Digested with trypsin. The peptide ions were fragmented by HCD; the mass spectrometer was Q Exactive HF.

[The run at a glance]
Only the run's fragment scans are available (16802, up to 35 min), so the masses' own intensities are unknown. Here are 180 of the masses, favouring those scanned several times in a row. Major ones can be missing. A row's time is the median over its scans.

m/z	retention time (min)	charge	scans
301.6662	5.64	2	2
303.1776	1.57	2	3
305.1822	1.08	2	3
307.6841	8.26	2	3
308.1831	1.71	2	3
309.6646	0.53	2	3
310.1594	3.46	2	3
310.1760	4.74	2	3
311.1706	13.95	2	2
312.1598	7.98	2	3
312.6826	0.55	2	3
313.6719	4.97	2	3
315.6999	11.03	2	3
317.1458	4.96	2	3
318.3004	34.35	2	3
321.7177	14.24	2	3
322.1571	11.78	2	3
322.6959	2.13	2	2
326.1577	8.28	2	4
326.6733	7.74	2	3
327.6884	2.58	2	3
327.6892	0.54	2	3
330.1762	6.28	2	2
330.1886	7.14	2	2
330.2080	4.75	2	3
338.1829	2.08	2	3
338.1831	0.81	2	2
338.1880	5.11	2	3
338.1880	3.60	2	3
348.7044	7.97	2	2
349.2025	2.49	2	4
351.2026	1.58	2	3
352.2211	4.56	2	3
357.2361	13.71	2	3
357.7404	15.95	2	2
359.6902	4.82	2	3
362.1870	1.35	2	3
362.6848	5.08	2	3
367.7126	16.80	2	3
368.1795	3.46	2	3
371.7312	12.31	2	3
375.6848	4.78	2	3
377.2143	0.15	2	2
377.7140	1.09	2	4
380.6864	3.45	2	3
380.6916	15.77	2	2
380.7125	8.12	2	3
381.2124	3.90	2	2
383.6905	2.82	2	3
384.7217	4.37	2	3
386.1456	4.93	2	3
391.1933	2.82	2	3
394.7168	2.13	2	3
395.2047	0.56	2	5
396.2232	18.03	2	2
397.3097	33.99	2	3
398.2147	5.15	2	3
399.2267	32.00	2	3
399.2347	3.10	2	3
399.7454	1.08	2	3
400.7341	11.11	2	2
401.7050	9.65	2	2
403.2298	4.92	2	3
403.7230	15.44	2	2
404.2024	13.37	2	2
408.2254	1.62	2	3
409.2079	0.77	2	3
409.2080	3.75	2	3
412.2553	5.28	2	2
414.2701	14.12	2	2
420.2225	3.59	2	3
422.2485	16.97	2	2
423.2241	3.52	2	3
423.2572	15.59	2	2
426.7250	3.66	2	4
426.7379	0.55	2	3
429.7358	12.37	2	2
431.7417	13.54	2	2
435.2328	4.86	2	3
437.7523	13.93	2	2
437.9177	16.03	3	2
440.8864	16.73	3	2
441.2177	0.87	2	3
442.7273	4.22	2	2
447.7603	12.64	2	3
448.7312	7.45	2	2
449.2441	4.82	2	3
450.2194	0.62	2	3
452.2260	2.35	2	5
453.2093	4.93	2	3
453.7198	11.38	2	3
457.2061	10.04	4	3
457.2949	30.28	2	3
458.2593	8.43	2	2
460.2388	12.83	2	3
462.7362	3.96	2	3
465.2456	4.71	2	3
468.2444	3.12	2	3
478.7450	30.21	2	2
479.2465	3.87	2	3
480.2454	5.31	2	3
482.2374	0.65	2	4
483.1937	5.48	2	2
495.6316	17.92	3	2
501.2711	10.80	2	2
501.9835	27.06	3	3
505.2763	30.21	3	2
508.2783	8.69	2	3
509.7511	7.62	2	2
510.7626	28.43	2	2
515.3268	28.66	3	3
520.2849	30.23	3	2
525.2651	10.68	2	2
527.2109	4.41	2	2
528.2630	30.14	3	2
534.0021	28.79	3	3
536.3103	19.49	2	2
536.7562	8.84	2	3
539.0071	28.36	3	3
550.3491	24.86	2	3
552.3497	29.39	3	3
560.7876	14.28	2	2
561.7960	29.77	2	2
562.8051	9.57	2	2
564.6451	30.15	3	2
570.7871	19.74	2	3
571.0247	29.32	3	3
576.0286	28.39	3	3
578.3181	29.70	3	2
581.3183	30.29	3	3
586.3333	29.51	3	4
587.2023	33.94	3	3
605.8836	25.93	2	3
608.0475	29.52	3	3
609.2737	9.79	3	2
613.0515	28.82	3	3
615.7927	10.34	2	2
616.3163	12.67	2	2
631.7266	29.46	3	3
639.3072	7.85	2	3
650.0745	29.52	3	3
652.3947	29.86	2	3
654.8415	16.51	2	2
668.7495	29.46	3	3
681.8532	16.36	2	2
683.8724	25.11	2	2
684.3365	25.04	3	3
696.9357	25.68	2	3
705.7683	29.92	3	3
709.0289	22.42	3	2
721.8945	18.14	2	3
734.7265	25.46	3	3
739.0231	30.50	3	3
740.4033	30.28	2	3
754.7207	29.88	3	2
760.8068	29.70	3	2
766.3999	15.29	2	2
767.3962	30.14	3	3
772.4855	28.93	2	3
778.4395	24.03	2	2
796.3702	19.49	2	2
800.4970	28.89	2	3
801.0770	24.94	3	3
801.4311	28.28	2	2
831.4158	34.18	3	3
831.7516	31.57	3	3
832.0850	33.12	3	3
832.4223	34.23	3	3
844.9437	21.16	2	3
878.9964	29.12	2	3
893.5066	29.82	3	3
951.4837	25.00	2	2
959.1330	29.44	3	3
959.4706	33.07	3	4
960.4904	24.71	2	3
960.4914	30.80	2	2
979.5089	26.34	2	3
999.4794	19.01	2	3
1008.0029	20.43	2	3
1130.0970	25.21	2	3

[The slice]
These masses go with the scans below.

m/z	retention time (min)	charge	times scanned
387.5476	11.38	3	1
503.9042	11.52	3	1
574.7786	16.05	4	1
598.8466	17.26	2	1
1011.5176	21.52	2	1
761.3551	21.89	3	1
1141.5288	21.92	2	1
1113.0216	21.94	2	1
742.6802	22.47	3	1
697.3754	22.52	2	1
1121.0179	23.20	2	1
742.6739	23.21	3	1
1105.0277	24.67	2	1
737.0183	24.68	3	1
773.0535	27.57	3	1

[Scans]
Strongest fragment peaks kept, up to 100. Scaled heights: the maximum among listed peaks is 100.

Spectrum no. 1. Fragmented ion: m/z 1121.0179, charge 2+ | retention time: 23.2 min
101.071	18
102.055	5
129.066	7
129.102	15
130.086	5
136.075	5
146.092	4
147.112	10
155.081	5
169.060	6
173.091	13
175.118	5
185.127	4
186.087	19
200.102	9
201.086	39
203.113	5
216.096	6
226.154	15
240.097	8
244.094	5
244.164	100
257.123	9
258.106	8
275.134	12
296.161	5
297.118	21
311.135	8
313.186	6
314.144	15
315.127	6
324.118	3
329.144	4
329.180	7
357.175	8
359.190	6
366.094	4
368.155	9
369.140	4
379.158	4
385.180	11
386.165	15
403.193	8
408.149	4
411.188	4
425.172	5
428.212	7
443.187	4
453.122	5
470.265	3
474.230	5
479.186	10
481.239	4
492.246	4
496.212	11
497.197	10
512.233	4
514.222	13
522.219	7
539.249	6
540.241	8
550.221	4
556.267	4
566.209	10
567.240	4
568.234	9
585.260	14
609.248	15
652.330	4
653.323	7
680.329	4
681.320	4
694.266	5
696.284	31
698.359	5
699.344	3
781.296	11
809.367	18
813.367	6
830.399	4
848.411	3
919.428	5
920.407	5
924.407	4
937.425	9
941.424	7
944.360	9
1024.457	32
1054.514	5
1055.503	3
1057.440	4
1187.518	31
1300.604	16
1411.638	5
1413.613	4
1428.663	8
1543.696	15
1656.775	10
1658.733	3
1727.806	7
Peak assignments:
- y1 +K, 147.112
- y2 +P, 244.164
- y3 +D, 359.190
- y4 +M[Dioxidation], 522.219
- y5 +S, 609.248
- y6 +S, 696.284
- y7 +L, 809.367
- y8 +Q, 937.425
- y9 +S, 1024.457
- y10 +Y, 1187.518
- y11 +L, 1300.604
- y12 +Q, 1428.663
- y13 +D, 1543.696
- y14 +L, 1656.775
- y15 +A, 1727.806
- b2 +AE, 201.086
- b3 +G, 258.106
- b4 +Q, 386.165
- b5 +Q, 514.222
- b6 +A, 585.260
- b8 +LD, 813.367
- b9 +Q, 941.424
- b10 +L, 1054.514
- y1-H2O, 129.102
- y1-NH3, 130.086
- y2-H2O, 226.154
- y8-NH3, 920.407
- y12-NH3, 1411.638
- b3-H2O, 240.097
- b4-H2O, 368.155
- b4-NH3, 369.140
- b5-H2O, 496.212
- b5-NH3, 497.197
- b6-NH3, 568.234
- b7-H2O, 680.329
- b7-NH3, 681.320
- b9-NH3, 924.407
- a2, 173.091
- AL internal, 185.127
- GQ internal, 186.087
- QA internal, 200.102
- SQ internal, 216.096
- DQ internal, 244.094
- QQ internal, 257.123
- EGQ-H2O internal, 297.118
- QAL internal, 313.186
- GQQ internal, 314.144
- EGQ internal, 315.127
- SQL internal, 329.180
- LDQ internal, 357.175
- SM[Dioxidation]D internal, 366.094
- YSQ internal, 379.158
- GQQA internal, 385.180
- QALD internal, 428.212
- EGQQ internal, 443.187
- QLYS internal, 492.246
- imm. Q, 101.071
- imm. E, 102.055
- imm. Y, 136.075
Putative peptide: AEGQQALDQLYSQLSSM[Dioxidation]DPK 90%

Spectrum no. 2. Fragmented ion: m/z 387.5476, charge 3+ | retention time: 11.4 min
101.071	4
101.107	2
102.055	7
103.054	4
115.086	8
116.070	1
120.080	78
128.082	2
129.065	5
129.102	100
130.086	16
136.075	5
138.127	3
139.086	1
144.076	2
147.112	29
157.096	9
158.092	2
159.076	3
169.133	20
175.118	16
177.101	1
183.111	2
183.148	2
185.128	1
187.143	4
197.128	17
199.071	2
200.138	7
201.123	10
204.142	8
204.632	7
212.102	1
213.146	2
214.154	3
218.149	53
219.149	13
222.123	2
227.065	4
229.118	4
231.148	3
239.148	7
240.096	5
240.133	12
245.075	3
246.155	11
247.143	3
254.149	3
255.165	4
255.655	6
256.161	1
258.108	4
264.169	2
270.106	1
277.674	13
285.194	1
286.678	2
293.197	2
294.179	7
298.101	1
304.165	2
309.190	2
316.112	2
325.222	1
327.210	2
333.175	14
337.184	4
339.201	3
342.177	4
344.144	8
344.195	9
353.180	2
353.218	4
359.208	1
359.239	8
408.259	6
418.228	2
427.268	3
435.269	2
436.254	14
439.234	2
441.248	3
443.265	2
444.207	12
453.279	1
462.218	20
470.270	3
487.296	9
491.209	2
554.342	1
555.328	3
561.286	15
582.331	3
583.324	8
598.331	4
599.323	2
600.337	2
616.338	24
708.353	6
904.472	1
Peak assignments:
- y1 +K, 147.112
- y2 +A, 218.149
- y3 +D, 333.175
- y4 +E, 462.218
- y5 +V, 561.286
- y6 +F, 708.353
- y8 +PV, 904.472
- b4, 453.279
- y1-H2O, 129.102
- y1-NH3, 130.086
- y2-H2O, 200.138
- y2-NH3, 201.123
- y4-H2O, 444.207
- b2-H2O, 239.148
- b2-NH3, 240.133
- b2-H2O(2+), 120.080
- b3-NH3, 337.184
- b4-H2O, 435.269
- b4-NH3, 436.254
- b5-NH3, 583.324
- a1, 101.071
- PV-CO internal, 169.133
- PV internal, 197.128
- VF-CO internal, 219.149
- ED-H2O internal, 227.065
- VE internal, 229.118
- ED internal, 245.075
- VF internal, 247.143
- EDA-H2O internal, 298.101
- EDA internal, 316.112
- KPV internal, 325.222
- VED internal, 344.144
- PVF internal, 344.195
- PVFV internal, 443.265
- FVED internal, 491.209
- imm. K, 101.107
- imm. E, 102.055
Putative peptide: QKPVFVEDAK 99%

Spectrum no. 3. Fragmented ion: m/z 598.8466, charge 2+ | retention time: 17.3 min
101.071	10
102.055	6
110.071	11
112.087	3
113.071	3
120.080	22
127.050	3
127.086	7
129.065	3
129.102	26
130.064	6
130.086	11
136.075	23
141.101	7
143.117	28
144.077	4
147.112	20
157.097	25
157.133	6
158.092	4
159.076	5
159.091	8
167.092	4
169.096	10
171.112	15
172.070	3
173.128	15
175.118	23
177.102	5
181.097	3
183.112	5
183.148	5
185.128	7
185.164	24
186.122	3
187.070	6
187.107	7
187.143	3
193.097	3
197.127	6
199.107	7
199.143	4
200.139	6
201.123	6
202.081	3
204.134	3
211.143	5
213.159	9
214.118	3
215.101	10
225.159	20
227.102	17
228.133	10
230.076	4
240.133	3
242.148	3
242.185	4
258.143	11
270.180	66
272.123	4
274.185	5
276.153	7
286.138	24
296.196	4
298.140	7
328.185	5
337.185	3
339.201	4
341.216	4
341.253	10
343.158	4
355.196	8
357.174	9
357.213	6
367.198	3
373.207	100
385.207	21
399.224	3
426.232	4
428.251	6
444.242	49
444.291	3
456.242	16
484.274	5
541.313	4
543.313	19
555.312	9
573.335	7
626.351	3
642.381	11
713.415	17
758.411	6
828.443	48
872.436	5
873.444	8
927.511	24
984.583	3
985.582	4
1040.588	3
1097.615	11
Peak assignments:
- y1 +K, 147.112
- y2 +E, 276.153
- y3 +P, 373.207
- y4 +A, 444.242
- y5 +V, 543.313
- y6 +V, 642.381
- y7 +A, 713.415
- y7(2+), 357.213
- y8 +D, 828.443
- y9 +V, 927.511
- y10 +L, 1040.588
- y11 +G, 1097.615
- b2 +VG, 157.097
- b3 +L, 270.180
- b5 +VD, 484.274
- b6 +A, 555.312
- y1-NH3, 130.086
- y2-H2O, 258.143
- y3-H2O, 355.196
- y4-H2O, 426.232
- a2, 129.102
- a3, 242.185
- AP-CO internal, 141.101
- GL-CO internal, 143.117
- DA-CO internal, 159.076
- AP internal, 169.096
- GL internal, 171.112
- LV-CO internal, 185.164
- DA internal, 187.070
- VD-CO internal, 187.107
- PE-CO internal, 199.107
- VV internal, 199.143
- LV internal, 213.159
- VD internal, 215.101
- PE internal, 227.102
- VDA internal, 286.138
- APE internal, 298.140
- LVD internal, 328.185
- AVVA internal, 341.216
- GLVD internal, 385.207
- LVDA internal, 399.224
- imm. E, 102.055
Putative peptide: VGLVDAVVAPEK 99%

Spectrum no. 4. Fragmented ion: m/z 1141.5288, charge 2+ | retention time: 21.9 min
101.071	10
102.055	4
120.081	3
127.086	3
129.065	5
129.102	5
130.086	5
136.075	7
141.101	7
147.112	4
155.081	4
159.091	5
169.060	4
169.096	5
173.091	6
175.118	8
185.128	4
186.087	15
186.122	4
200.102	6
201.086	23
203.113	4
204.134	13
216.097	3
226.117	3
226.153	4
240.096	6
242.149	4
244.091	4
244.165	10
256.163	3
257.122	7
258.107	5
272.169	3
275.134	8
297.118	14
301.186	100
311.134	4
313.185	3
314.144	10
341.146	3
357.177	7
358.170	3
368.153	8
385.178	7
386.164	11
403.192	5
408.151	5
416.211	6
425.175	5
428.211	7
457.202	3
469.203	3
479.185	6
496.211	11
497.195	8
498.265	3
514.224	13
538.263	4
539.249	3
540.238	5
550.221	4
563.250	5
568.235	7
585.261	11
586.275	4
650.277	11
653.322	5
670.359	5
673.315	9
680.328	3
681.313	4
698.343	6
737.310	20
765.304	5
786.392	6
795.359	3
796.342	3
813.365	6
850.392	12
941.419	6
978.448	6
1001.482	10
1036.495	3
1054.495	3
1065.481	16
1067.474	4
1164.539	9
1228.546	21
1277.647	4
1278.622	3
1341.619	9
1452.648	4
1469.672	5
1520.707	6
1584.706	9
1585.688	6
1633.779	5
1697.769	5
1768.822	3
Relative to scan 1, the neutral mass is about 41.02 Da heavier. Shared peaks include that scan's b4, b5, b6, b8, b9, b10, y1 and y2. Shifted by that mass: that scan's y4 to 563.250, y5 to 650.277, y6 to 737.310, y7 to 850.392, y8 to 978.448.
Peak assignments:
- y1 +K, 147.112
- y2 +P, 244.165
- y3 +D[Carbamidomethyl], 416.211
- y4 +M[Oxidation], 563.250
- y5 +S, 650.277
- y6 +S, 737.310
- y7 +L, 850.392
- y8 +Q, 978.448
- y9 +S, 1065.481
- y10 +Y, 1228.546
- y11 +L, 1341.619
- y12 +Q, 1469.672
- y13 +D, 1584.706
- y14 +L, 1697.769
- y15 +A, 1768.822
- b2 +AE, 201.086
- b3 +G, 258.107
- b4 +Q, 386.164
- b5 +Q, 514.224
- b6 +A, 585.261
- b7 +L, 698.343
- b8 +D, 813.365
- b9 +Q, 941.419
- b10 +L, 1054.495
- y1-H2O, 129.102
- y1-NH3, 130.086
- y2-H2O, 226.153
- y5-CH4SO, 586.275
- y6-CH4SO, 673.315
- y7-CH4SO, 786.392
- y9-CH4SO, 1001.482
- y10-CH4SO, 1164.539
- y12-NH3, 1452.648
- y13-CH4SO, 1520.707
- b3-H2O, 240.096
- b4-H2O, 368.153
- b5-H2O, 496.211
- b5-NH3, 497.195
- b6-NH3, 568.235
- b7-H2O, 680.328
- b7-NH3, 681.313
- b8-H2O, 795.359
- b8-NH3, 796.342
- b10-H2O, 1036.495
- a2, 173.091
- a4, 358.170
- AL internal, 185.128
- GQ internal, 186.087
- QA internal, 200.102
- SQ internal, 216.097
- QL internal, 242.149
- DQ internal, 244.091
- QQ internal, 257.122
- QAL internal, 313.185
- GQQ internal, 314.144
- LDQ internal, 357.177
- GQQA internal, 385.178
- QALD internal, 428.211
- imm. Q, 101.071
- imm. E, 102.055
- imm. Y, 136.075
Putative peptide: AEGQQALDQLYSQLSSM[Oxidation]D[Carbamidomethyl]PK 60%; or AEGQQALDQLYSQLSSM[Oxidation]DPK[Carbamidomethyl] 10%
The site of the modification is ambiguous.

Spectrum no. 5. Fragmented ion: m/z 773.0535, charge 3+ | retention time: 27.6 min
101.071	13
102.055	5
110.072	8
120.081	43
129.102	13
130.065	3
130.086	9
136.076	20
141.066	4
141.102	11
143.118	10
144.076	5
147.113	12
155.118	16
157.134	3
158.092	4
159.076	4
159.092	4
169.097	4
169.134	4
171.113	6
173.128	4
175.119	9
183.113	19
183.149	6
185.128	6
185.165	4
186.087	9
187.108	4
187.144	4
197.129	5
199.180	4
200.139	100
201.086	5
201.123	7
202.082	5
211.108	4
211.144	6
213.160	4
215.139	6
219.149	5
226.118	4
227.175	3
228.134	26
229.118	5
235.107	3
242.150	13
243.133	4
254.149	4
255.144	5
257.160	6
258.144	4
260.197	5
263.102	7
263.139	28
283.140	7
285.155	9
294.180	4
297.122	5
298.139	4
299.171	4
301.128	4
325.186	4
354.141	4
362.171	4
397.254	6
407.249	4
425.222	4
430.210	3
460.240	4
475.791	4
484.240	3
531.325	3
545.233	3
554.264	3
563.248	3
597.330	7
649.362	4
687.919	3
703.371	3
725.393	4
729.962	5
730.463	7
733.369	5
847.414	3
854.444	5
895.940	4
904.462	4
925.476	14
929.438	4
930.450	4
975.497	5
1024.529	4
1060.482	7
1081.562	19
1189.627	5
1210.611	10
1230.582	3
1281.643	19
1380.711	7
Peak assignments:
- y1 +K, 147.113
- y2 +L, 260.197
- y3 +H, 397.254
- y5 +AE, 597.330
- y5(2+), 299.171
- y6 +Q, 725.393
- y7 +E, 854.444
- y8 +A, 925.476
- y10 +GV, 1081.562
- y11 +E, 1210.611
- y12 +A, 1281.643
- y13 +V, 1380.711
- b2 +NI, 228.134
- b3 +G, 285.155
- y1-H2O, 129.102
- y1-NH3, 130.086
- b2-NH3, 211.108
- a2, 200.139
- a3, 257.160
- IG-CO internal, 143.118
- SV-H2O internal, 169.097
- IG internal, 171.113
- SV internal, 187.108
- AE internal, 201.086
- GGS internal, 202.082
- FD-CO internal, 235.107
- FD internal, 263.102
- VFD internal, 362.171
- imm. Q, 101.071
- imm. E, 102.055
- imm. H, 110.072
- imm. F, 120.081
Putative peptide: NIGGSVFDFVAEGVAEQAEHLK 99%

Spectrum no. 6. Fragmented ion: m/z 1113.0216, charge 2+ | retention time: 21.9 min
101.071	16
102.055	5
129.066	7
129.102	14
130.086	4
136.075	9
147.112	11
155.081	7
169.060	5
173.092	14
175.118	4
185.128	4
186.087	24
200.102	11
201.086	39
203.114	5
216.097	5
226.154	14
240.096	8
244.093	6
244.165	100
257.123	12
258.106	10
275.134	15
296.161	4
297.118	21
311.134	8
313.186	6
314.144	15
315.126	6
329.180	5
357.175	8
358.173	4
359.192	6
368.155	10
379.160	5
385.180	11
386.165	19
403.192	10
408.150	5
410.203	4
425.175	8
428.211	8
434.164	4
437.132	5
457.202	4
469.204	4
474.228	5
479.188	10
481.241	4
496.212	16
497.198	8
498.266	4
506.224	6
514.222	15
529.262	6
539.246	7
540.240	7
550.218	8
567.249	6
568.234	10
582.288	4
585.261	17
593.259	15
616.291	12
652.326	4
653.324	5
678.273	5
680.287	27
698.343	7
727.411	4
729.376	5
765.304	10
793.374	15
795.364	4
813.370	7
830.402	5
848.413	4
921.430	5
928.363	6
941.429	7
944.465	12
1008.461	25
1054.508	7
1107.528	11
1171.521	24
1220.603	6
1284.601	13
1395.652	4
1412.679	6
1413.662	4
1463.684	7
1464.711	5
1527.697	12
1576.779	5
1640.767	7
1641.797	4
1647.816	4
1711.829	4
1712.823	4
Against scan 1, this peptide measures about 15.99 Da lighter. Shared peaks include that scan's b5, b6, b8, b9, b10, y1, y2 and y3. Shifted by that mass: that scan's y4 to 506.224, y5 to 593.259, y6 to 680.287, y7 to 793.374, y8 to 921.430.
Peak assignments:
- y1 +K, 147.112
- y2 +P, 244.165
- y3 +D, 359.192
- y4 +M[Oxidation], 506.224
- y5 +S, 593.259
- y6 +S, 680.287
- y7 +L, 793.374
- y8 +Q, 921.430
- y9 +S, 1008.461
- y10 +Y, 1171.521
- y11 +L, 1284.601
- y12 +Q, 1412.679
- y13 +D, 1527.697
- y14 +L, 1640.767
- y15 +A, 1711.829
- b2 +AE, 201.086
- b3 +G, 258.106
- b4 +Q, 386.165
- b5 +Q, 514.222
- b6 +A, 585.261
- b7 +L, 698.343
- b8 +D, 813.370
- b9 +Q, 941.429
- b10 +L, 1054.508
- y1-H2O, 129.102
- y1-NH3, 130.086
- y2-H2O, 226.154
- y5-CH4SO, 529.262
- y6-CH4SO, 616.291
- y7-CH4SO, 729.376
- y9-CH4SO, 944.465
- y10-CH4SO, 1107.528
- y11-CH4SO, 1220.603
- y12-NH3, 1395.652
- y14-CH4SO, 1576.779
- y15-CH4SO, 1647.816
- b3-H2O, 240.096
- b4-H2O, 368.155
- b5-H2O, 496.212
- b5-NH3, 497.198
- b6-H2O, 567.249
- b6-NH3, 568.234
- b8-H2O, 795.364
- a2, 173.092
- a4, 358.173
- AL internal, 185.128
- GQ internal, 186.087
- QA internal, 200.102
- SQ internal, 216.097
- DQ internal, 244.093
- QQ internal, 257.123
- EGQ-H2O internal, 297.118
- QAL internal, 313.186
- GQQ internal, 314.144
- EGQ internal, 315.126
- SQL internal, 329.180
- LDQ internal, 357.175
- YSQ internal, 379.160
- GQQA internal, 385.180
- QALD internal, 428.211
- SSM[Oxidation]D internal, 437.132
- imm. Q, 101.071
- imm. E, 102.055
- imm. Y, 136.075
- y15 13C, 1712.823
Putative peptide: AEGQQALDQLYSQLSSM[Oxidation]DPK 99%

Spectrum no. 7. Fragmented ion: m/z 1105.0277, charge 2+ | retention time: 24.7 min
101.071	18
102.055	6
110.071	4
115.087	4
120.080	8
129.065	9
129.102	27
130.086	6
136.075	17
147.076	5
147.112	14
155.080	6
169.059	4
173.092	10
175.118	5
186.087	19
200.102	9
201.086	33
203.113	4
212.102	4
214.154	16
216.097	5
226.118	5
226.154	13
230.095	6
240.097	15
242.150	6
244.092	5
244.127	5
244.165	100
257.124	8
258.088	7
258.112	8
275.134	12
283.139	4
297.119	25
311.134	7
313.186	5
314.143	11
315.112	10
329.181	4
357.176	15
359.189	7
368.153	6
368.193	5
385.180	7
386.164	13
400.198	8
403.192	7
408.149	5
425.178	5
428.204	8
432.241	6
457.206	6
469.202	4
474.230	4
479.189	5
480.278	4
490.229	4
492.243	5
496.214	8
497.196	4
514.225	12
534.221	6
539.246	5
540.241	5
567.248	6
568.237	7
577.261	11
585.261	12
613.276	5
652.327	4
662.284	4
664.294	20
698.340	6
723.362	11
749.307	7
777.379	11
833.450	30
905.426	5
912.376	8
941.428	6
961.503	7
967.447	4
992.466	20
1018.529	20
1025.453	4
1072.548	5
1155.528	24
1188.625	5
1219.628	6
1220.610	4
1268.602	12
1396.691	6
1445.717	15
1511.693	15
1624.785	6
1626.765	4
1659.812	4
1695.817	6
Compared with scan 6, the neutral mass is about 15.99 Da lighter. Recurring here: scan 6's b4, b5, b6, b7, b9, y1, y2 and y3. Shifted by that mass: scan 6's y4 to 490.229, y5 to 577.261, y6 to 664.294, y7 to 777.379, y8 to 905.426.
Peak assignments:
- y1 +K, 147.112
- y2 +P, 244.165
- y3 +D, 359.189
- y4 +M, 490.229
- y5 +S, 577.261
- y6 +S, 664.294
- y7 +L, 777.379
- y8 +Q, 905.426
- y9 +S, 992.466
- y10 +Y, 1155.528
- y11 +L, 1268.602
- y12 +Q, 1396.691
- y13 +D, 1511.693
- y14 +L, 1624.785
- y15 +A, 1695.817
- b2 +AE, 201.086
- b4 +GQ, 386.164
- b5 +Q, 514.225
- b6 +A, 585.261
- b7 +L, 698.340
- b9 +DQ, 941.428
- y1-H2O, 129.102
- y1-NH3, 130.086
- y2-H2O, 226.154
- b3-H2O, 240.097
- b4-H2O, 368.153
- b5-H2O, 496.214
- b5-NH3, 497.196
- b6-H2O, 567.248
- b6-NH3, 568.237
- a2, 173.092
- GQ internal, 186.087
- QA internal, 200.102
- QL-CO internal, 214.154
- SQ internal, 216.097
- QL internal, 242.150
- DQ internal, 244.092
- QQ internal, 257.124
- QAL internal, 313.186
- GQQ internal, 314.143
- SQL internal, 329.181
- LDQ internal, 357.176
- GQQA internal, 385.180
- QLYS internal, 492.243
- imm. Q, 101.071
- imm. E, 102.055
- imm. Y, 136.075
Putative peptide: AEGQQALDQLYSQLSSMDPK 99%

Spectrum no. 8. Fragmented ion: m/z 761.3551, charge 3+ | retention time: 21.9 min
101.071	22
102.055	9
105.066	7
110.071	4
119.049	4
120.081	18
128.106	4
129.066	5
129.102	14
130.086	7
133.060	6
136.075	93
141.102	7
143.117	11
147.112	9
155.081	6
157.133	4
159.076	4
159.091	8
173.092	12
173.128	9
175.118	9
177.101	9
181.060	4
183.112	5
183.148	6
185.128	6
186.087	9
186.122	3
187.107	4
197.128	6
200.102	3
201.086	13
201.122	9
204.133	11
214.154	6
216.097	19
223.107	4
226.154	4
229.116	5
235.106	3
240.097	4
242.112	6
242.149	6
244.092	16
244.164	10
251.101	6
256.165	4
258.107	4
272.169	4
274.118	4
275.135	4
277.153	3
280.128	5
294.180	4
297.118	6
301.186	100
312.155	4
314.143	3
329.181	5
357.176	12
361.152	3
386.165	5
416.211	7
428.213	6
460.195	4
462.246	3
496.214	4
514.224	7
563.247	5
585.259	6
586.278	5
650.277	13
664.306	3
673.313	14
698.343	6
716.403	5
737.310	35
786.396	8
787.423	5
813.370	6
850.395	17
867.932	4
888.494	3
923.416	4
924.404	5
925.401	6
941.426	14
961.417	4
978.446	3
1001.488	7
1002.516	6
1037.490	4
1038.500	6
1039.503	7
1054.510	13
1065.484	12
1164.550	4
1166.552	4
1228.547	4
Compared with scan 6, this peptide measures about 57.01 Da heavier. The peaks in common include that scan's b5, b6, b7, b8, b9, b10, y1 and y2. Shifted by that mass: scan 6's y3 to 416.211, y4 to 563.247, y5 to 650.277, y6 to 737.310, y7 to 850.395.
Peak assignments:
- y1 +K, 147.112
- y2 +P, 244.164
- y3 +D[Carbamidomethyl], 416.211
- y4 +M[Oxidation], 563.247
- y5 +S, 650.277
- y6 +S, 737.310
- y7 +L, 850.395
- y8 +Q, 978.446
- y9 +S, 1065.484
- y10 +Y, 1228.547
- b2 +AE, 201.086
- b3 +G, 258.107
- b4 +Q, 386.165
- b5 +Q, 514.224
- b6 +A, 585.259
- b7 +L, 698.343
- b8 +D, 813.370
- b9 +Q, 941.426
- b10 +L, 1054.510
- y1-H2O, 129.102
- y1-NH3, 130.086
- y2-H2O, 226.154
- y5-CH4SO, 586.278
- y6-CH4SO, 673.313
- y7-CH4SO, 786.396
- y8-NH3, 961.417
- y9-CH4SO, 1001.488
- y10-CH4SO, 1164.550
- b3-H2O, 240.097
- b5-H2O, 496.214
- b9-H2O, 923.416
- b9-NH3, 924.404
- b10-NH3, 1037.490
- a2, 173.092
- GQQ internal, 314.143
- SQL internal, 329.181
- LDQ internal, 357.176
- QALD internal, 428.213
- imm. Q, 101.071
- imm. E, 102.055
- imm. Y, 136.075
- b9-NH3 13C, 925.401
Putative peptide: AEGQQALDQLYSQLSSM[Oxidation]D[Carbamidomethyl]PK 65%; or AEGQQALDQLYSQLSSM[Oxidation]DPK[Carbamidomethyl] 5%
The site of the modification is ambiguous.

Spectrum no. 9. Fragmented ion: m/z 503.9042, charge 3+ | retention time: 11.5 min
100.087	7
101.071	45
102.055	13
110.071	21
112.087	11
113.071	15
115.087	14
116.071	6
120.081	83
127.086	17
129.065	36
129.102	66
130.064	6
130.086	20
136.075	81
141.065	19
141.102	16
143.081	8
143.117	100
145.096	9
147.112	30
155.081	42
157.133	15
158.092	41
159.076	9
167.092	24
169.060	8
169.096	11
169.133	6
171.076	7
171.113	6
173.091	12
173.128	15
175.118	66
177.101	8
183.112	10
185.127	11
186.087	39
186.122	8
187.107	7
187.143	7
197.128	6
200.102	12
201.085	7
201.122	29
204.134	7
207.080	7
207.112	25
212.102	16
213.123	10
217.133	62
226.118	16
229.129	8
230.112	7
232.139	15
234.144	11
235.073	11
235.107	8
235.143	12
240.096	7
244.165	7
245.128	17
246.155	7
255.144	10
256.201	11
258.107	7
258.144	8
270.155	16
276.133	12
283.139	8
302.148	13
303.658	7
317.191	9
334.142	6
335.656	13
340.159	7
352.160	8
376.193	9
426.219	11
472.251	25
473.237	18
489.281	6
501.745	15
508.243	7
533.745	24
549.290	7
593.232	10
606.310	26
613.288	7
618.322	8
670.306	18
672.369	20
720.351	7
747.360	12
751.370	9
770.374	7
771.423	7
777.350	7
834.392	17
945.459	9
Peak assignments:
- y1 +R, 175.118
- y2 +G, 232.139
- y3 +H[Carbamidomethyl], 426.219
- y5 +PM[Oxidation], 670.306
- y5(2+), 335.656
- y10(2+), 533.745
- b2 +AG, 129.065
- b3 +A, 200.102
- y1-NH3, 158.092
- y5-CH4SO, 606.310
- y5-CH4SO(2+), 303.658
- y6-CH4SO, 720.351
- y9-CH4SO, 945.459
- y10-CH4SO(2+), 501.745
- a2, 101.071
- GPG internal, 212.102
- GAP internal, 226.118
- ANP internal, 283.139
- PFG internal, 302.148
- PGAN internal, 340.159
- imm. H, 110.071
- imm. R-NH3, 112.087
- imm. F, 120.081
Putative peptide: AGAPFGPGANPM[Oxidation]H[Carbamidomethyl]GR 70%

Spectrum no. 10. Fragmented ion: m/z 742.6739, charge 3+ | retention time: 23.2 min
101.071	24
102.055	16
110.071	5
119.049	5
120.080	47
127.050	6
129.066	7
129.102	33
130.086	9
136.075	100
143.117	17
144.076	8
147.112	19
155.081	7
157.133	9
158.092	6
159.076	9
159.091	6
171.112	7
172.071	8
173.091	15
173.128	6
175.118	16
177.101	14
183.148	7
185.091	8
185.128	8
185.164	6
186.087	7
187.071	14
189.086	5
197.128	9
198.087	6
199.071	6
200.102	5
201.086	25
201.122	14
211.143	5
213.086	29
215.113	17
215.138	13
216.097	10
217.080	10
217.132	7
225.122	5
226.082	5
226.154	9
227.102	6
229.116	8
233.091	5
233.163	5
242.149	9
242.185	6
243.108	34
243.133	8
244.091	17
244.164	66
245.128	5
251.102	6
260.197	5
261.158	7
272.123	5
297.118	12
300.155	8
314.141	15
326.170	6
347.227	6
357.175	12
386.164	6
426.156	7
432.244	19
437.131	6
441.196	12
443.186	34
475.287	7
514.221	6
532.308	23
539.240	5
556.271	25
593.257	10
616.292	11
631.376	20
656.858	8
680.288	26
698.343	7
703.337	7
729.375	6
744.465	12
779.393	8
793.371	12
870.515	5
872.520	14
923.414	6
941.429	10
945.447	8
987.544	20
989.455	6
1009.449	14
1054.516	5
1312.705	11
Against scan 6, this peptide measures about 0.97 Da heavier. Shared peaks include scan 6's b7, b9, b10, y1, y2, y5, y6 and y7. Moved by the same mass: scan 6's y9 to 1009.449.
Peak assignments:
- y1 +K, 147.112
- y2 +P, 244.164
- y5 +SM[Oxidation]D, 593.257
- y6 +S, 680.288
- y7 +L, 793.371
- y9 +SQ[Deamidated], 1009.449
- b2 +AE, 201.086
- b4 +GQ, 386.164
- b5 +Q, 514.221
- b7 +AL, 698.343
- b9 +DQ, 941.429
- b10 +L, 1054.516
- y1-H2O, 129.102
- y1-NH3, 130.086
- y2-H2O, 226.154
- y6-CH4SO, 616.292
- y7-CH4SO, 729.375
- y9-CH4SO, 945.447
- b9-H2O, 923.414
- a2, 173.091
- ALD internal, 300.155
- LDQ internal, 357.175
- SSM[Oxidation]D internal, 437.131
- EGQQ internal, 443.186
- imm. Q, 101.071
- imm. E, 102.055
- imm. Y, 136.075
Putative peptide: AEGQQALDQLYSQ[Deamidated]LSSM[Oxidation]DPK 85%

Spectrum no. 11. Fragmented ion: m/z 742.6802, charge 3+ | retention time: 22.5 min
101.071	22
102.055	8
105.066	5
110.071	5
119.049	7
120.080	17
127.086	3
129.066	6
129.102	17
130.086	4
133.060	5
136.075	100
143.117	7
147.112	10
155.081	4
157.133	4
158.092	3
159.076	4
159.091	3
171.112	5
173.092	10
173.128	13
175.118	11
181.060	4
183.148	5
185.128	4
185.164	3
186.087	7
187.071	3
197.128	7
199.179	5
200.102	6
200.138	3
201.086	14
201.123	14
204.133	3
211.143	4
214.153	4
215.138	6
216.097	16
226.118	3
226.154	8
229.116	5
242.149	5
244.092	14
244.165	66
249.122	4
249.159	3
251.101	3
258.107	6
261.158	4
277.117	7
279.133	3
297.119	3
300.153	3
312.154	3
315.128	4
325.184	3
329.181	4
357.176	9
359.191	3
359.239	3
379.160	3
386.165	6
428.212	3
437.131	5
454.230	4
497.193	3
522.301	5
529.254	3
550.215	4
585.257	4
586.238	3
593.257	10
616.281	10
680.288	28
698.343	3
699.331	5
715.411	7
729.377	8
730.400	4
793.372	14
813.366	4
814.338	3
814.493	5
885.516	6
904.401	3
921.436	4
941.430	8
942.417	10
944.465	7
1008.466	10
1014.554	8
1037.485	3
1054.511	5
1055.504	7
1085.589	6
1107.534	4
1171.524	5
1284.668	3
Peak assignments:
- y1 +K, 147.112
- y2 +P, 244.165
- y3 +D, 359.191
- y5 +SM[Oxidation], 593.257
- y6 +S, 680.288
- y7 +L, 793.372
- y8 +Q, 921.436
- y9 +S, 1008.466
- y10 +Y, 1171.524
- b2 +AE, 201.086
- b3 +G, 258.107
- b4 +Q, 386.165
- b6 +QA, 585.257
- b7 +L, 698.343
- b8 +D, 813.366
- b9 +Q, 941.430
- b10 +L, 1054.511
- y1-H2O, 129.102
- y1-NH3, 130.086
- y2-H2O, 226.154
- y7-CH4SO, 729.377
- y8-NH3, 904.401
- y9-CH4SO, 944.465
- b5-NH3, 497.193
- b10-NH3, 1037.485
- a2, 173.092
- AL-CO internal, 157.133
- GQ-CO internal, 158.092
- EG-CO internal, 159.076
- LS-CO internal, 173.128
- AL internal, 185.128
- GQ internal, 186.087
- EG internal, 187.071
- QA internal, 200.102
- LS internal, 201.123
- QL-CO internal, 214.153
- SQ internal, 216.097
- LD internal, 229.116
- QL internal, 242.149
- DQ internal, 244.092
- YS internal, 251.101
- EGQ-H2O internal, 297.119
- ALD internal, 300.153
- EGQ internal, 315.128
- SQL internal, 329.181
- LDQ internal, 357.176
- YSQ internal, 379.160
- QALD internal, 428.212
- SSM[Oxidation]D internal, 437.131
- imm. Q, 101.071
- imm. E, 102.055
- imm. Y, 136.075
Putative peptide: AEGQQALDQLYSQLSSM[Oxidation]DPK selected as M+1 75%; or AEGQQALDQ[Deamidated]LYSQLSSM[Oxidation]DPK 10%

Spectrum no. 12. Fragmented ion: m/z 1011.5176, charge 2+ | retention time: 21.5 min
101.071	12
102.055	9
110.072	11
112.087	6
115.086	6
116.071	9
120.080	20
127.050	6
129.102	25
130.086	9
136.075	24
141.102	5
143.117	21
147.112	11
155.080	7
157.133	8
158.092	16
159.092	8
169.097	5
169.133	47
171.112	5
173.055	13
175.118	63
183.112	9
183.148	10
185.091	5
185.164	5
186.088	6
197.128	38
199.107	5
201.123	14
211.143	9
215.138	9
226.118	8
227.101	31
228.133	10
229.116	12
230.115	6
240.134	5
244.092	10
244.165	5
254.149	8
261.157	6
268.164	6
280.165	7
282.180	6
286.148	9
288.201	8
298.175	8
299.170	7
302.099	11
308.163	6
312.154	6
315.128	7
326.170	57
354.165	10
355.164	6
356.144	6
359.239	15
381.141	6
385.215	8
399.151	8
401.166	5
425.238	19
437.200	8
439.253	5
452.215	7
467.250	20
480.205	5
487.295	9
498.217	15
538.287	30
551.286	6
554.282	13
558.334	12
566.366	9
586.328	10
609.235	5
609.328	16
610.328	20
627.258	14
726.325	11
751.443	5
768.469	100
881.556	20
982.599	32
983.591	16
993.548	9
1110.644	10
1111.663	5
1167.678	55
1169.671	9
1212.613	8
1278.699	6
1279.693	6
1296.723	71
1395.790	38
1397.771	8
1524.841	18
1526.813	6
Peak assignments:
- y1 +R, 175.118
- y2 +L, 288.201
- y3 +A, 359.239
- y4 +Q, 487.295
- y5 +A, 558.334
- y7 +PL, 768.469
- y8 +L, 881.556
- y9 +T, 982.599
- y11 +GQ, 1167.678
- y12 +E, 1296.723
- y13 +V, 1395.790
- y14 +E, 1524.841
- b2 +GD, 173.055
- b3 +E, 302.099
- b4 +P, 399.151
- b5 +V, 498.217
- b6 +E, 627.258
- b7 +V, 726.325
- y1-NH3, 158.092
- y7-NH3, 751.443
- y12-NH3, 1279.693
- b4-H2O, 381.141
- b5-H2O, 480.205
- PV-CO internal, 169.133
- LP-CO internal, 183.148
- GQ internal, 186.088
- PV internal, 197.128
- EP-CO internal, 199.107
- VE-CO internal, 201.123
- LP internal, 211.143
- TL internal, 215.138
- EP internal, 227.101
- VE internal, 229.116
- QT internal, 230.115
- PLA internal, 282.180
- EGQ internal, 315.128
- EPV internal, 326.170
- PVEV internal, 425.238
- PVEVE internal, 554.282
- imm. Q, 101.071
- imm. E, 102.055
- imm. R-NH3, 112.087
Putative peptide: GDEPVEVEGQTLPLAQALR 90%

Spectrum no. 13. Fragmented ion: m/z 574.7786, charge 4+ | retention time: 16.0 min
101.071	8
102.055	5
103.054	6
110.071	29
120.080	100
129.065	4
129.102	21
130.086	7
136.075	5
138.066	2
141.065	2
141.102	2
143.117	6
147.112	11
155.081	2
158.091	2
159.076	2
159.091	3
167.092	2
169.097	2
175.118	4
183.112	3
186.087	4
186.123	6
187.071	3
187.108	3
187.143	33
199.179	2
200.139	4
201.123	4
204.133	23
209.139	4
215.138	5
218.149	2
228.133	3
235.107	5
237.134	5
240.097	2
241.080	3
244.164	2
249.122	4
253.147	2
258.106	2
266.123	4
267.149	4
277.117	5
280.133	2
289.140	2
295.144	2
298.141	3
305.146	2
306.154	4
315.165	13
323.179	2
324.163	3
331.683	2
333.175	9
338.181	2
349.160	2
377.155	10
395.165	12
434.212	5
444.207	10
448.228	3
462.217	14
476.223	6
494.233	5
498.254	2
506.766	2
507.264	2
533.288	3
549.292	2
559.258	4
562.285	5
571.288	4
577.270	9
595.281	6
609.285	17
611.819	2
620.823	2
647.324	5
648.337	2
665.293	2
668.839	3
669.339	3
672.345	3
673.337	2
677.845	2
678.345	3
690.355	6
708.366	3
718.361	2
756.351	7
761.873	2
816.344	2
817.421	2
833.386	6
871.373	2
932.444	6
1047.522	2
Peak assignments:
- y1 +K, 147.112
- y2 +G, 204.133
- y3 +E, 333.175
- y3(2+), 167.092
- y4 +E, 462.217
- y5 +F, 609.285
- y5(2+), 305.146
- y6 +F, 756.351
- y7 +D, 871.373
- b2 +EQ, 258.106
- b3 +H, 395.165
- b4 +V, 494.233
- b5 +T, 595.281
- b5(2+), 298.141
- b6 +I, 708.366
- b9(2+) +PAH, 507.264
- b10(2+) +Q, 571.288
- b11(2+) +V, 620.823
- b12(2+) +N, 677.845
- y1-H2O, 129.102
- y1-NH3, 130.086
- y2-H2O, 186.123
- y2-NH3, 187.108
- y3-H2O, 315.165
- y4-H2O, 444.207
- b2-H2O, 240.097
- b2-NH3, 241.080
- b3-H2O, 377.155
- b4-H2O, 476.223
- b5-H2O, 577.270
- b5-H2O(2+), 289.140
- b6-H2O, 690.355
- b9-H2O(2+), 498.254
- b10-H2O(2+), 562.285
- b11-H2O(2+), 611.819
- b12-H2O(2+), 668.839
- b14-H2O(2+), 761.873
- a1, 102.055
- PA-CO internal, 141.102
- NA-CO internal, 158.091
- AD-CO internal, 159.076
- PA internal, 169.097
- VT-H2O internal, 183.112
- NA internal, 186.087
- AD internal, 187.071
- TI-CO internal, 187.143
- QV-CO internal, 200.139
- VT internal, 201.123
- HV-CO internal, 209.139
- TI internal, 215.138
- QV internal, 228.133
- HV internal, 237.134
- FE-CO internal, 249.122
- QH internal, 266.123
- FF-CO internal, 267.149
- FE internal, 277.117
- FF internal, 295.144
- PAH internal, 306.154
- HVT internal, 338.181
- PAHQ internal, 434.212
- PAHQVN internal, 647.324
- imm. Q, 101.071
- imm. H, 110.071
- imm. F, 120.080
- b12-H2O(2+) 13C, 669.339
- b12(2+) 13C, 678.345
Putative peptide: EQHVTIPAHQVNADFFEEGK 99%

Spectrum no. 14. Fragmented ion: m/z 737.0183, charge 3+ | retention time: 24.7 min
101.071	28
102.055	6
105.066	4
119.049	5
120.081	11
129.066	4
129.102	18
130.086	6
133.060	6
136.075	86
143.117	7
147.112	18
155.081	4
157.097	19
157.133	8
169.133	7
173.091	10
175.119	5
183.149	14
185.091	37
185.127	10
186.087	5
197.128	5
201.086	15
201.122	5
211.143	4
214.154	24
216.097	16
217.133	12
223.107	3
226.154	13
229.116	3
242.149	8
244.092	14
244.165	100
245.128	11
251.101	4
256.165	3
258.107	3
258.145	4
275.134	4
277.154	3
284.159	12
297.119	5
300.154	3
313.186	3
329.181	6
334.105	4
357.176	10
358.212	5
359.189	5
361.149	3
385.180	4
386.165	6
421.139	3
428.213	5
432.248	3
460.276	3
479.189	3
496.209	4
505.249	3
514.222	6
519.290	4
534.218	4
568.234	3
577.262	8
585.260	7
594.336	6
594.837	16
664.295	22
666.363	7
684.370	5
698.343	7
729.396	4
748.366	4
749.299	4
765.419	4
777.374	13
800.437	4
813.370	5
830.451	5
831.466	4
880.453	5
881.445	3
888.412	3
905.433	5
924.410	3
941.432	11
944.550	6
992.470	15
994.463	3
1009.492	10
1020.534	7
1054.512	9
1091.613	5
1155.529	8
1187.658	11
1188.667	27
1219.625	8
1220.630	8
The same neutral mass as scan 7, at another charge and at about the same time. Shared peaks include scan 7's y2, y3, y5, y6, y7, y8, y9 and y10.
Peak assignments:
- y1 +K, 147.112
- y2 +P, 244.165
- y3 +D, 359.189
- y5 +SM, 577.262
- y6 +S, 664.295
- y7 +L, 777.374
- y8 +Q, 905.433
- y9 +S, 992.470
- y10 +Y, 1155.529
- b2 +AE, 201.086
- b3 +G, 258.107
- b4 +Q, 386.165
- b5 +Q, 514.222
- b6 +A, 585.260
- b7 +L, 698.343
- b8 +D, 813.370
- b9 +Q, 941.432
- b10 +L, 1054.512
- y1-H2O, 129.102
- y1-NH3, 130.086
- y2-H2O, 226.154
- y8-NH3, 888.412
- b5-H2O, 496.209
- b6-NH3, 568.234
- b9-NH3, 924.410
- a2, 173.091
- ALD internal, 300.154
- QAL internal, 313.186
- SQL internal, 329.181
- SMD internal, 334.105
- LDQ internal, 357.176
- GQQA internal, 385.180
- SSMD internal, 421.139
- QALD internal, 428.213
- imm. Q, 101.071
- imm. E, 102.055
- imm. Y, 136.075
Putative peptide: AEGQQALDQLYSQLSSMDPK 99%

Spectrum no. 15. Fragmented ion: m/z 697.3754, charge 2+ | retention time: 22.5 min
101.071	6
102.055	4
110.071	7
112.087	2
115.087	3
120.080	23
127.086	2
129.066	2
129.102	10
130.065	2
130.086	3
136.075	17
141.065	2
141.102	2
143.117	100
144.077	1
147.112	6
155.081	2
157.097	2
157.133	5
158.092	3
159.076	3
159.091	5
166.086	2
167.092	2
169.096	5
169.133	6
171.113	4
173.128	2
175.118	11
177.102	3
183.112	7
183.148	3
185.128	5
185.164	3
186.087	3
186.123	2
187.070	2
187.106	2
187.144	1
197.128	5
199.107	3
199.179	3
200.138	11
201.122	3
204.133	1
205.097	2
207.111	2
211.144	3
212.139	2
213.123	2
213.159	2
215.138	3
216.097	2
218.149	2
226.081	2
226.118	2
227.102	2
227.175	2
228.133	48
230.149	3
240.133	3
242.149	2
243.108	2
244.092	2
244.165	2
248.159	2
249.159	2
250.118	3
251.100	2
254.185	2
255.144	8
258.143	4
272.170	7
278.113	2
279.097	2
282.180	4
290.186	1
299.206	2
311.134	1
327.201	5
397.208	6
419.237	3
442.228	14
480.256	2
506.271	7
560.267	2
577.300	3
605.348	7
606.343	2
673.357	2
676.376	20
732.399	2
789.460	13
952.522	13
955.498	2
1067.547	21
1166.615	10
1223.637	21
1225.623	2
Peak assignments:
- y1 +R, 175.118
- y2 +P, 272.170
- y3 +F, 419.237
- y4 +S, 506.271
- y6 +AV, 676.376
- y7 +L, 789.460
- y8 +Y, 952.522
- y9 +D, 1067.547
- y10 +V, 1166.615
- y11 +G, 1223.637
- b1 +[Carbamidomethyl]-I, 171.113
- b2 +G, 228.133
- b3 +V, 327.201
- b4 +D, 442.228
- y1-NH3, 158.092
- y2-NH3, 255.144
- a1, 143.117
- a2, 200.138
- a3, 299.206
- GV-CO internal, 129.102
- GV internal, 157.097
- LA-CO internal, 157.133
- VS-H2O internal, 169.096
- LA internal, 185.128
- VS internal, 187.106
- AVS-H2O internal, 240.133
- DY-CO internal, 251.100
- AVS internal, 258.143
- DY internal, 279.097
- imm. R-NH3, 112.087
- imm. F, 120.080
- imm. Y, 136.075
Putative peptide: [Carbamidomethyl]-IGVDYLAVSFPR 90%

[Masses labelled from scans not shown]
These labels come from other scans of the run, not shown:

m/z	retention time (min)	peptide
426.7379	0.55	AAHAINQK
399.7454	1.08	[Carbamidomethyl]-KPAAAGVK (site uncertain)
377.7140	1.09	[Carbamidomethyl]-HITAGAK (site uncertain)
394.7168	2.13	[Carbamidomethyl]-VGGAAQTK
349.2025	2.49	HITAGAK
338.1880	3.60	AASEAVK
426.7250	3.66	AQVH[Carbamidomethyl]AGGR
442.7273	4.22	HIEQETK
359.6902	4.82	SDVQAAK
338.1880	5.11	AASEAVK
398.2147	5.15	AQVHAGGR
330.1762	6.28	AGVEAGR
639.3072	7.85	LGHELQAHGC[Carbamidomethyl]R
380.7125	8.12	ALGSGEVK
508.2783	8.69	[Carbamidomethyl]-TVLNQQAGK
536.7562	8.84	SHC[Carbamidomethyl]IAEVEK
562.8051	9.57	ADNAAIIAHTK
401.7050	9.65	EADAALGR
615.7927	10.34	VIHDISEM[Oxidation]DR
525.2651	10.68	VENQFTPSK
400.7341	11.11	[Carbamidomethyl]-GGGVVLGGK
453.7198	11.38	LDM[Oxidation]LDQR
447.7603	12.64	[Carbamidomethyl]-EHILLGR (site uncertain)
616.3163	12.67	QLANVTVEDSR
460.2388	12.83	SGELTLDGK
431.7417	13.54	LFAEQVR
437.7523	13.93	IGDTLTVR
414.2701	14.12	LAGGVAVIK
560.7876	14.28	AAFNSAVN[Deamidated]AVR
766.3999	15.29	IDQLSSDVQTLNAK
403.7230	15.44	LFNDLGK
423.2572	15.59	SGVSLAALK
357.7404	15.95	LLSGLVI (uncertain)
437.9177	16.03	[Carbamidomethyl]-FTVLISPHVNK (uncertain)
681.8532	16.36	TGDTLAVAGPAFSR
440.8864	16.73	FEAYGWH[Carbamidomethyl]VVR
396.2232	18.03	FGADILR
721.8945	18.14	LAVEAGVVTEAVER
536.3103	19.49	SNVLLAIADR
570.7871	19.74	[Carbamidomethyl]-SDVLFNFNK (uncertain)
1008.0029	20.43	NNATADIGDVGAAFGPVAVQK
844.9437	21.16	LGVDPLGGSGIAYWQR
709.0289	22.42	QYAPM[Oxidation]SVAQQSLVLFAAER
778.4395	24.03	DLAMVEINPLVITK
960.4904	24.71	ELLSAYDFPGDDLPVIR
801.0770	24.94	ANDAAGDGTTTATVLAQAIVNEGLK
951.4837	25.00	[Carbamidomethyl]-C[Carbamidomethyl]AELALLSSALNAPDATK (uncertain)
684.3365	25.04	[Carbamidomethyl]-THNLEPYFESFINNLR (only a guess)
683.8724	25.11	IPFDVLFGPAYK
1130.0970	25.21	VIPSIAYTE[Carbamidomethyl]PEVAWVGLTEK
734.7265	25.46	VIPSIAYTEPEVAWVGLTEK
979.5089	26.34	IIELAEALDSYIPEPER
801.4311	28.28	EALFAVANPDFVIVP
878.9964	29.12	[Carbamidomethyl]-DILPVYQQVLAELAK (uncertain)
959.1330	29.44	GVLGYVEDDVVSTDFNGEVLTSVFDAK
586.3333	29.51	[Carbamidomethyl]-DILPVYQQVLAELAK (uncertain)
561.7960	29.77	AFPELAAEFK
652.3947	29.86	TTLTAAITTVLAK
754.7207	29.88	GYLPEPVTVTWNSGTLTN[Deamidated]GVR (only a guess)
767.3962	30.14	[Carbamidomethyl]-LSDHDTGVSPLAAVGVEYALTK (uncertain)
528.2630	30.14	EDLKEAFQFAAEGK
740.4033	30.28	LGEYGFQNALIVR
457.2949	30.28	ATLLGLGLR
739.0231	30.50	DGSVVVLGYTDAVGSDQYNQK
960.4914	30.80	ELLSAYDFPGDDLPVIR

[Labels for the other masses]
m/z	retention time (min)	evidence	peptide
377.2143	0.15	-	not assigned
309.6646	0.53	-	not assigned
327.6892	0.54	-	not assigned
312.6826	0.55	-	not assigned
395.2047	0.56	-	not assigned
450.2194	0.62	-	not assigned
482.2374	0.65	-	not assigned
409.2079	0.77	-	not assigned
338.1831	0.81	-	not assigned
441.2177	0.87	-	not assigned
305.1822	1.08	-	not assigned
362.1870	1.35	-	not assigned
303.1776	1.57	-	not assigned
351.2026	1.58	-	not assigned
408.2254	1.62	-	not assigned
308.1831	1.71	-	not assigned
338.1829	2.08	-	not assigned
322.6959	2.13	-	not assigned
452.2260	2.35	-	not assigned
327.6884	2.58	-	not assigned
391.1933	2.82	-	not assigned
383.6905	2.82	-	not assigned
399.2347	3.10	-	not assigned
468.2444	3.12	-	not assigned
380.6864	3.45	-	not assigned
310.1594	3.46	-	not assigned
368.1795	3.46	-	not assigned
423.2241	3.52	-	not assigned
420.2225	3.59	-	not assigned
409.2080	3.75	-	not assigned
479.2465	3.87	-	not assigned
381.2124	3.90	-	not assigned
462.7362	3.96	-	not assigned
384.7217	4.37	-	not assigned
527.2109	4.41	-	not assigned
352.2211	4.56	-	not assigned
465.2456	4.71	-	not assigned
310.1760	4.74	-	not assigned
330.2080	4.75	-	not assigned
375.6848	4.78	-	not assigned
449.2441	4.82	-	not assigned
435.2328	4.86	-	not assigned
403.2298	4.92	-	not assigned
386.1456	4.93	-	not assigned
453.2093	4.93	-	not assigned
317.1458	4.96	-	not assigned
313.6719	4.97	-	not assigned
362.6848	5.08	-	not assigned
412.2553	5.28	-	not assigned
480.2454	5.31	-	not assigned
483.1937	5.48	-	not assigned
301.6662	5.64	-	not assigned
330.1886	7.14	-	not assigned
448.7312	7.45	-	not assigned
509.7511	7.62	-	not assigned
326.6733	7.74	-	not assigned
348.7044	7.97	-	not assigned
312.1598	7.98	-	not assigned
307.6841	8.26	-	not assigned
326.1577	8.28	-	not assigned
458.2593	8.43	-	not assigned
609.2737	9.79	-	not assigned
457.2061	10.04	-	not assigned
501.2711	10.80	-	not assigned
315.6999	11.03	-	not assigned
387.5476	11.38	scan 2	QKPVFVEDAK
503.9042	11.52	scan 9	AGAPFGPGANPM[Oxidation]H[Carbamidomethyl]GR (uncertain)
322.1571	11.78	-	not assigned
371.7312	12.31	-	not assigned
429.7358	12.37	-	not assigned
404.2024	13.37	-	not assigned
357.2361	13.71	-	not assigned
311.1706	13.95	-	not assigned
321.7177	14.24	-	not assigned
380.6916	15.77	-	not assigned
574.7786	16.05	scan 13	EQHVTIPAHQVNADFFEEGK
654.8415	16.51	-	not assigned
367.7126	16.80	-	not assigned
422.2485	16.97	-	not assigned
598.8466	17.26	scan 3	VGLVDAVVAPEK
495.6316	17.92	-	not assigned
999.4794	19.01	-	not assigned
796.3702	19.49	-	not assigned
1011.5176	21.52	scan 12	GDEPVEVEGQTLPLAQALR
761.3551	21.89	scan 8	AEGQQALDQLYSQLSSM[Oxidation]D[Carbamidomethyl]PK (uncertain)
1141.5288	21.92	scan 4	AEGQQALDQLYSQLSSM[Oxidation]D[Carbamidomethyl]PK (uncertain)
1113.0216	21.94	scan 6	AEGQQALDQLYSQLSSM[Oxidation]DPK
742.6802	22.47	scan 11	AEGQQALDQLYSQLSSM[Oxidation]DPK selected as M+1 (modification uncertain)
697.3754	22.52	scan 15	[Carbamidomethyl]-IGVDYLAVSFPR
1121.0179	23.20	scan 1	AEGQQALDQLYSQLSSM[Dioxidation]DPK
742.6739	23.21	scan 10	AEGQQALDQLYSQ[Deamidated]LSSM[Oxidation]DPK
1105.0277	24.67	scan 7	AEGQQALDQLYSQLSSMDPK
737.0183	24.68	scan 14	AEGQQALDQLYSQLSSMDPK
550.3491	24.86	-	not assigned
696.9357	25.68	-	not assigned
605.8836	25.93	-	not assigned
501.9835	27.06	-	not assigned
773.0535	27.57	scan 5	NIGGSVFDFVAEGVAEQAEHLK
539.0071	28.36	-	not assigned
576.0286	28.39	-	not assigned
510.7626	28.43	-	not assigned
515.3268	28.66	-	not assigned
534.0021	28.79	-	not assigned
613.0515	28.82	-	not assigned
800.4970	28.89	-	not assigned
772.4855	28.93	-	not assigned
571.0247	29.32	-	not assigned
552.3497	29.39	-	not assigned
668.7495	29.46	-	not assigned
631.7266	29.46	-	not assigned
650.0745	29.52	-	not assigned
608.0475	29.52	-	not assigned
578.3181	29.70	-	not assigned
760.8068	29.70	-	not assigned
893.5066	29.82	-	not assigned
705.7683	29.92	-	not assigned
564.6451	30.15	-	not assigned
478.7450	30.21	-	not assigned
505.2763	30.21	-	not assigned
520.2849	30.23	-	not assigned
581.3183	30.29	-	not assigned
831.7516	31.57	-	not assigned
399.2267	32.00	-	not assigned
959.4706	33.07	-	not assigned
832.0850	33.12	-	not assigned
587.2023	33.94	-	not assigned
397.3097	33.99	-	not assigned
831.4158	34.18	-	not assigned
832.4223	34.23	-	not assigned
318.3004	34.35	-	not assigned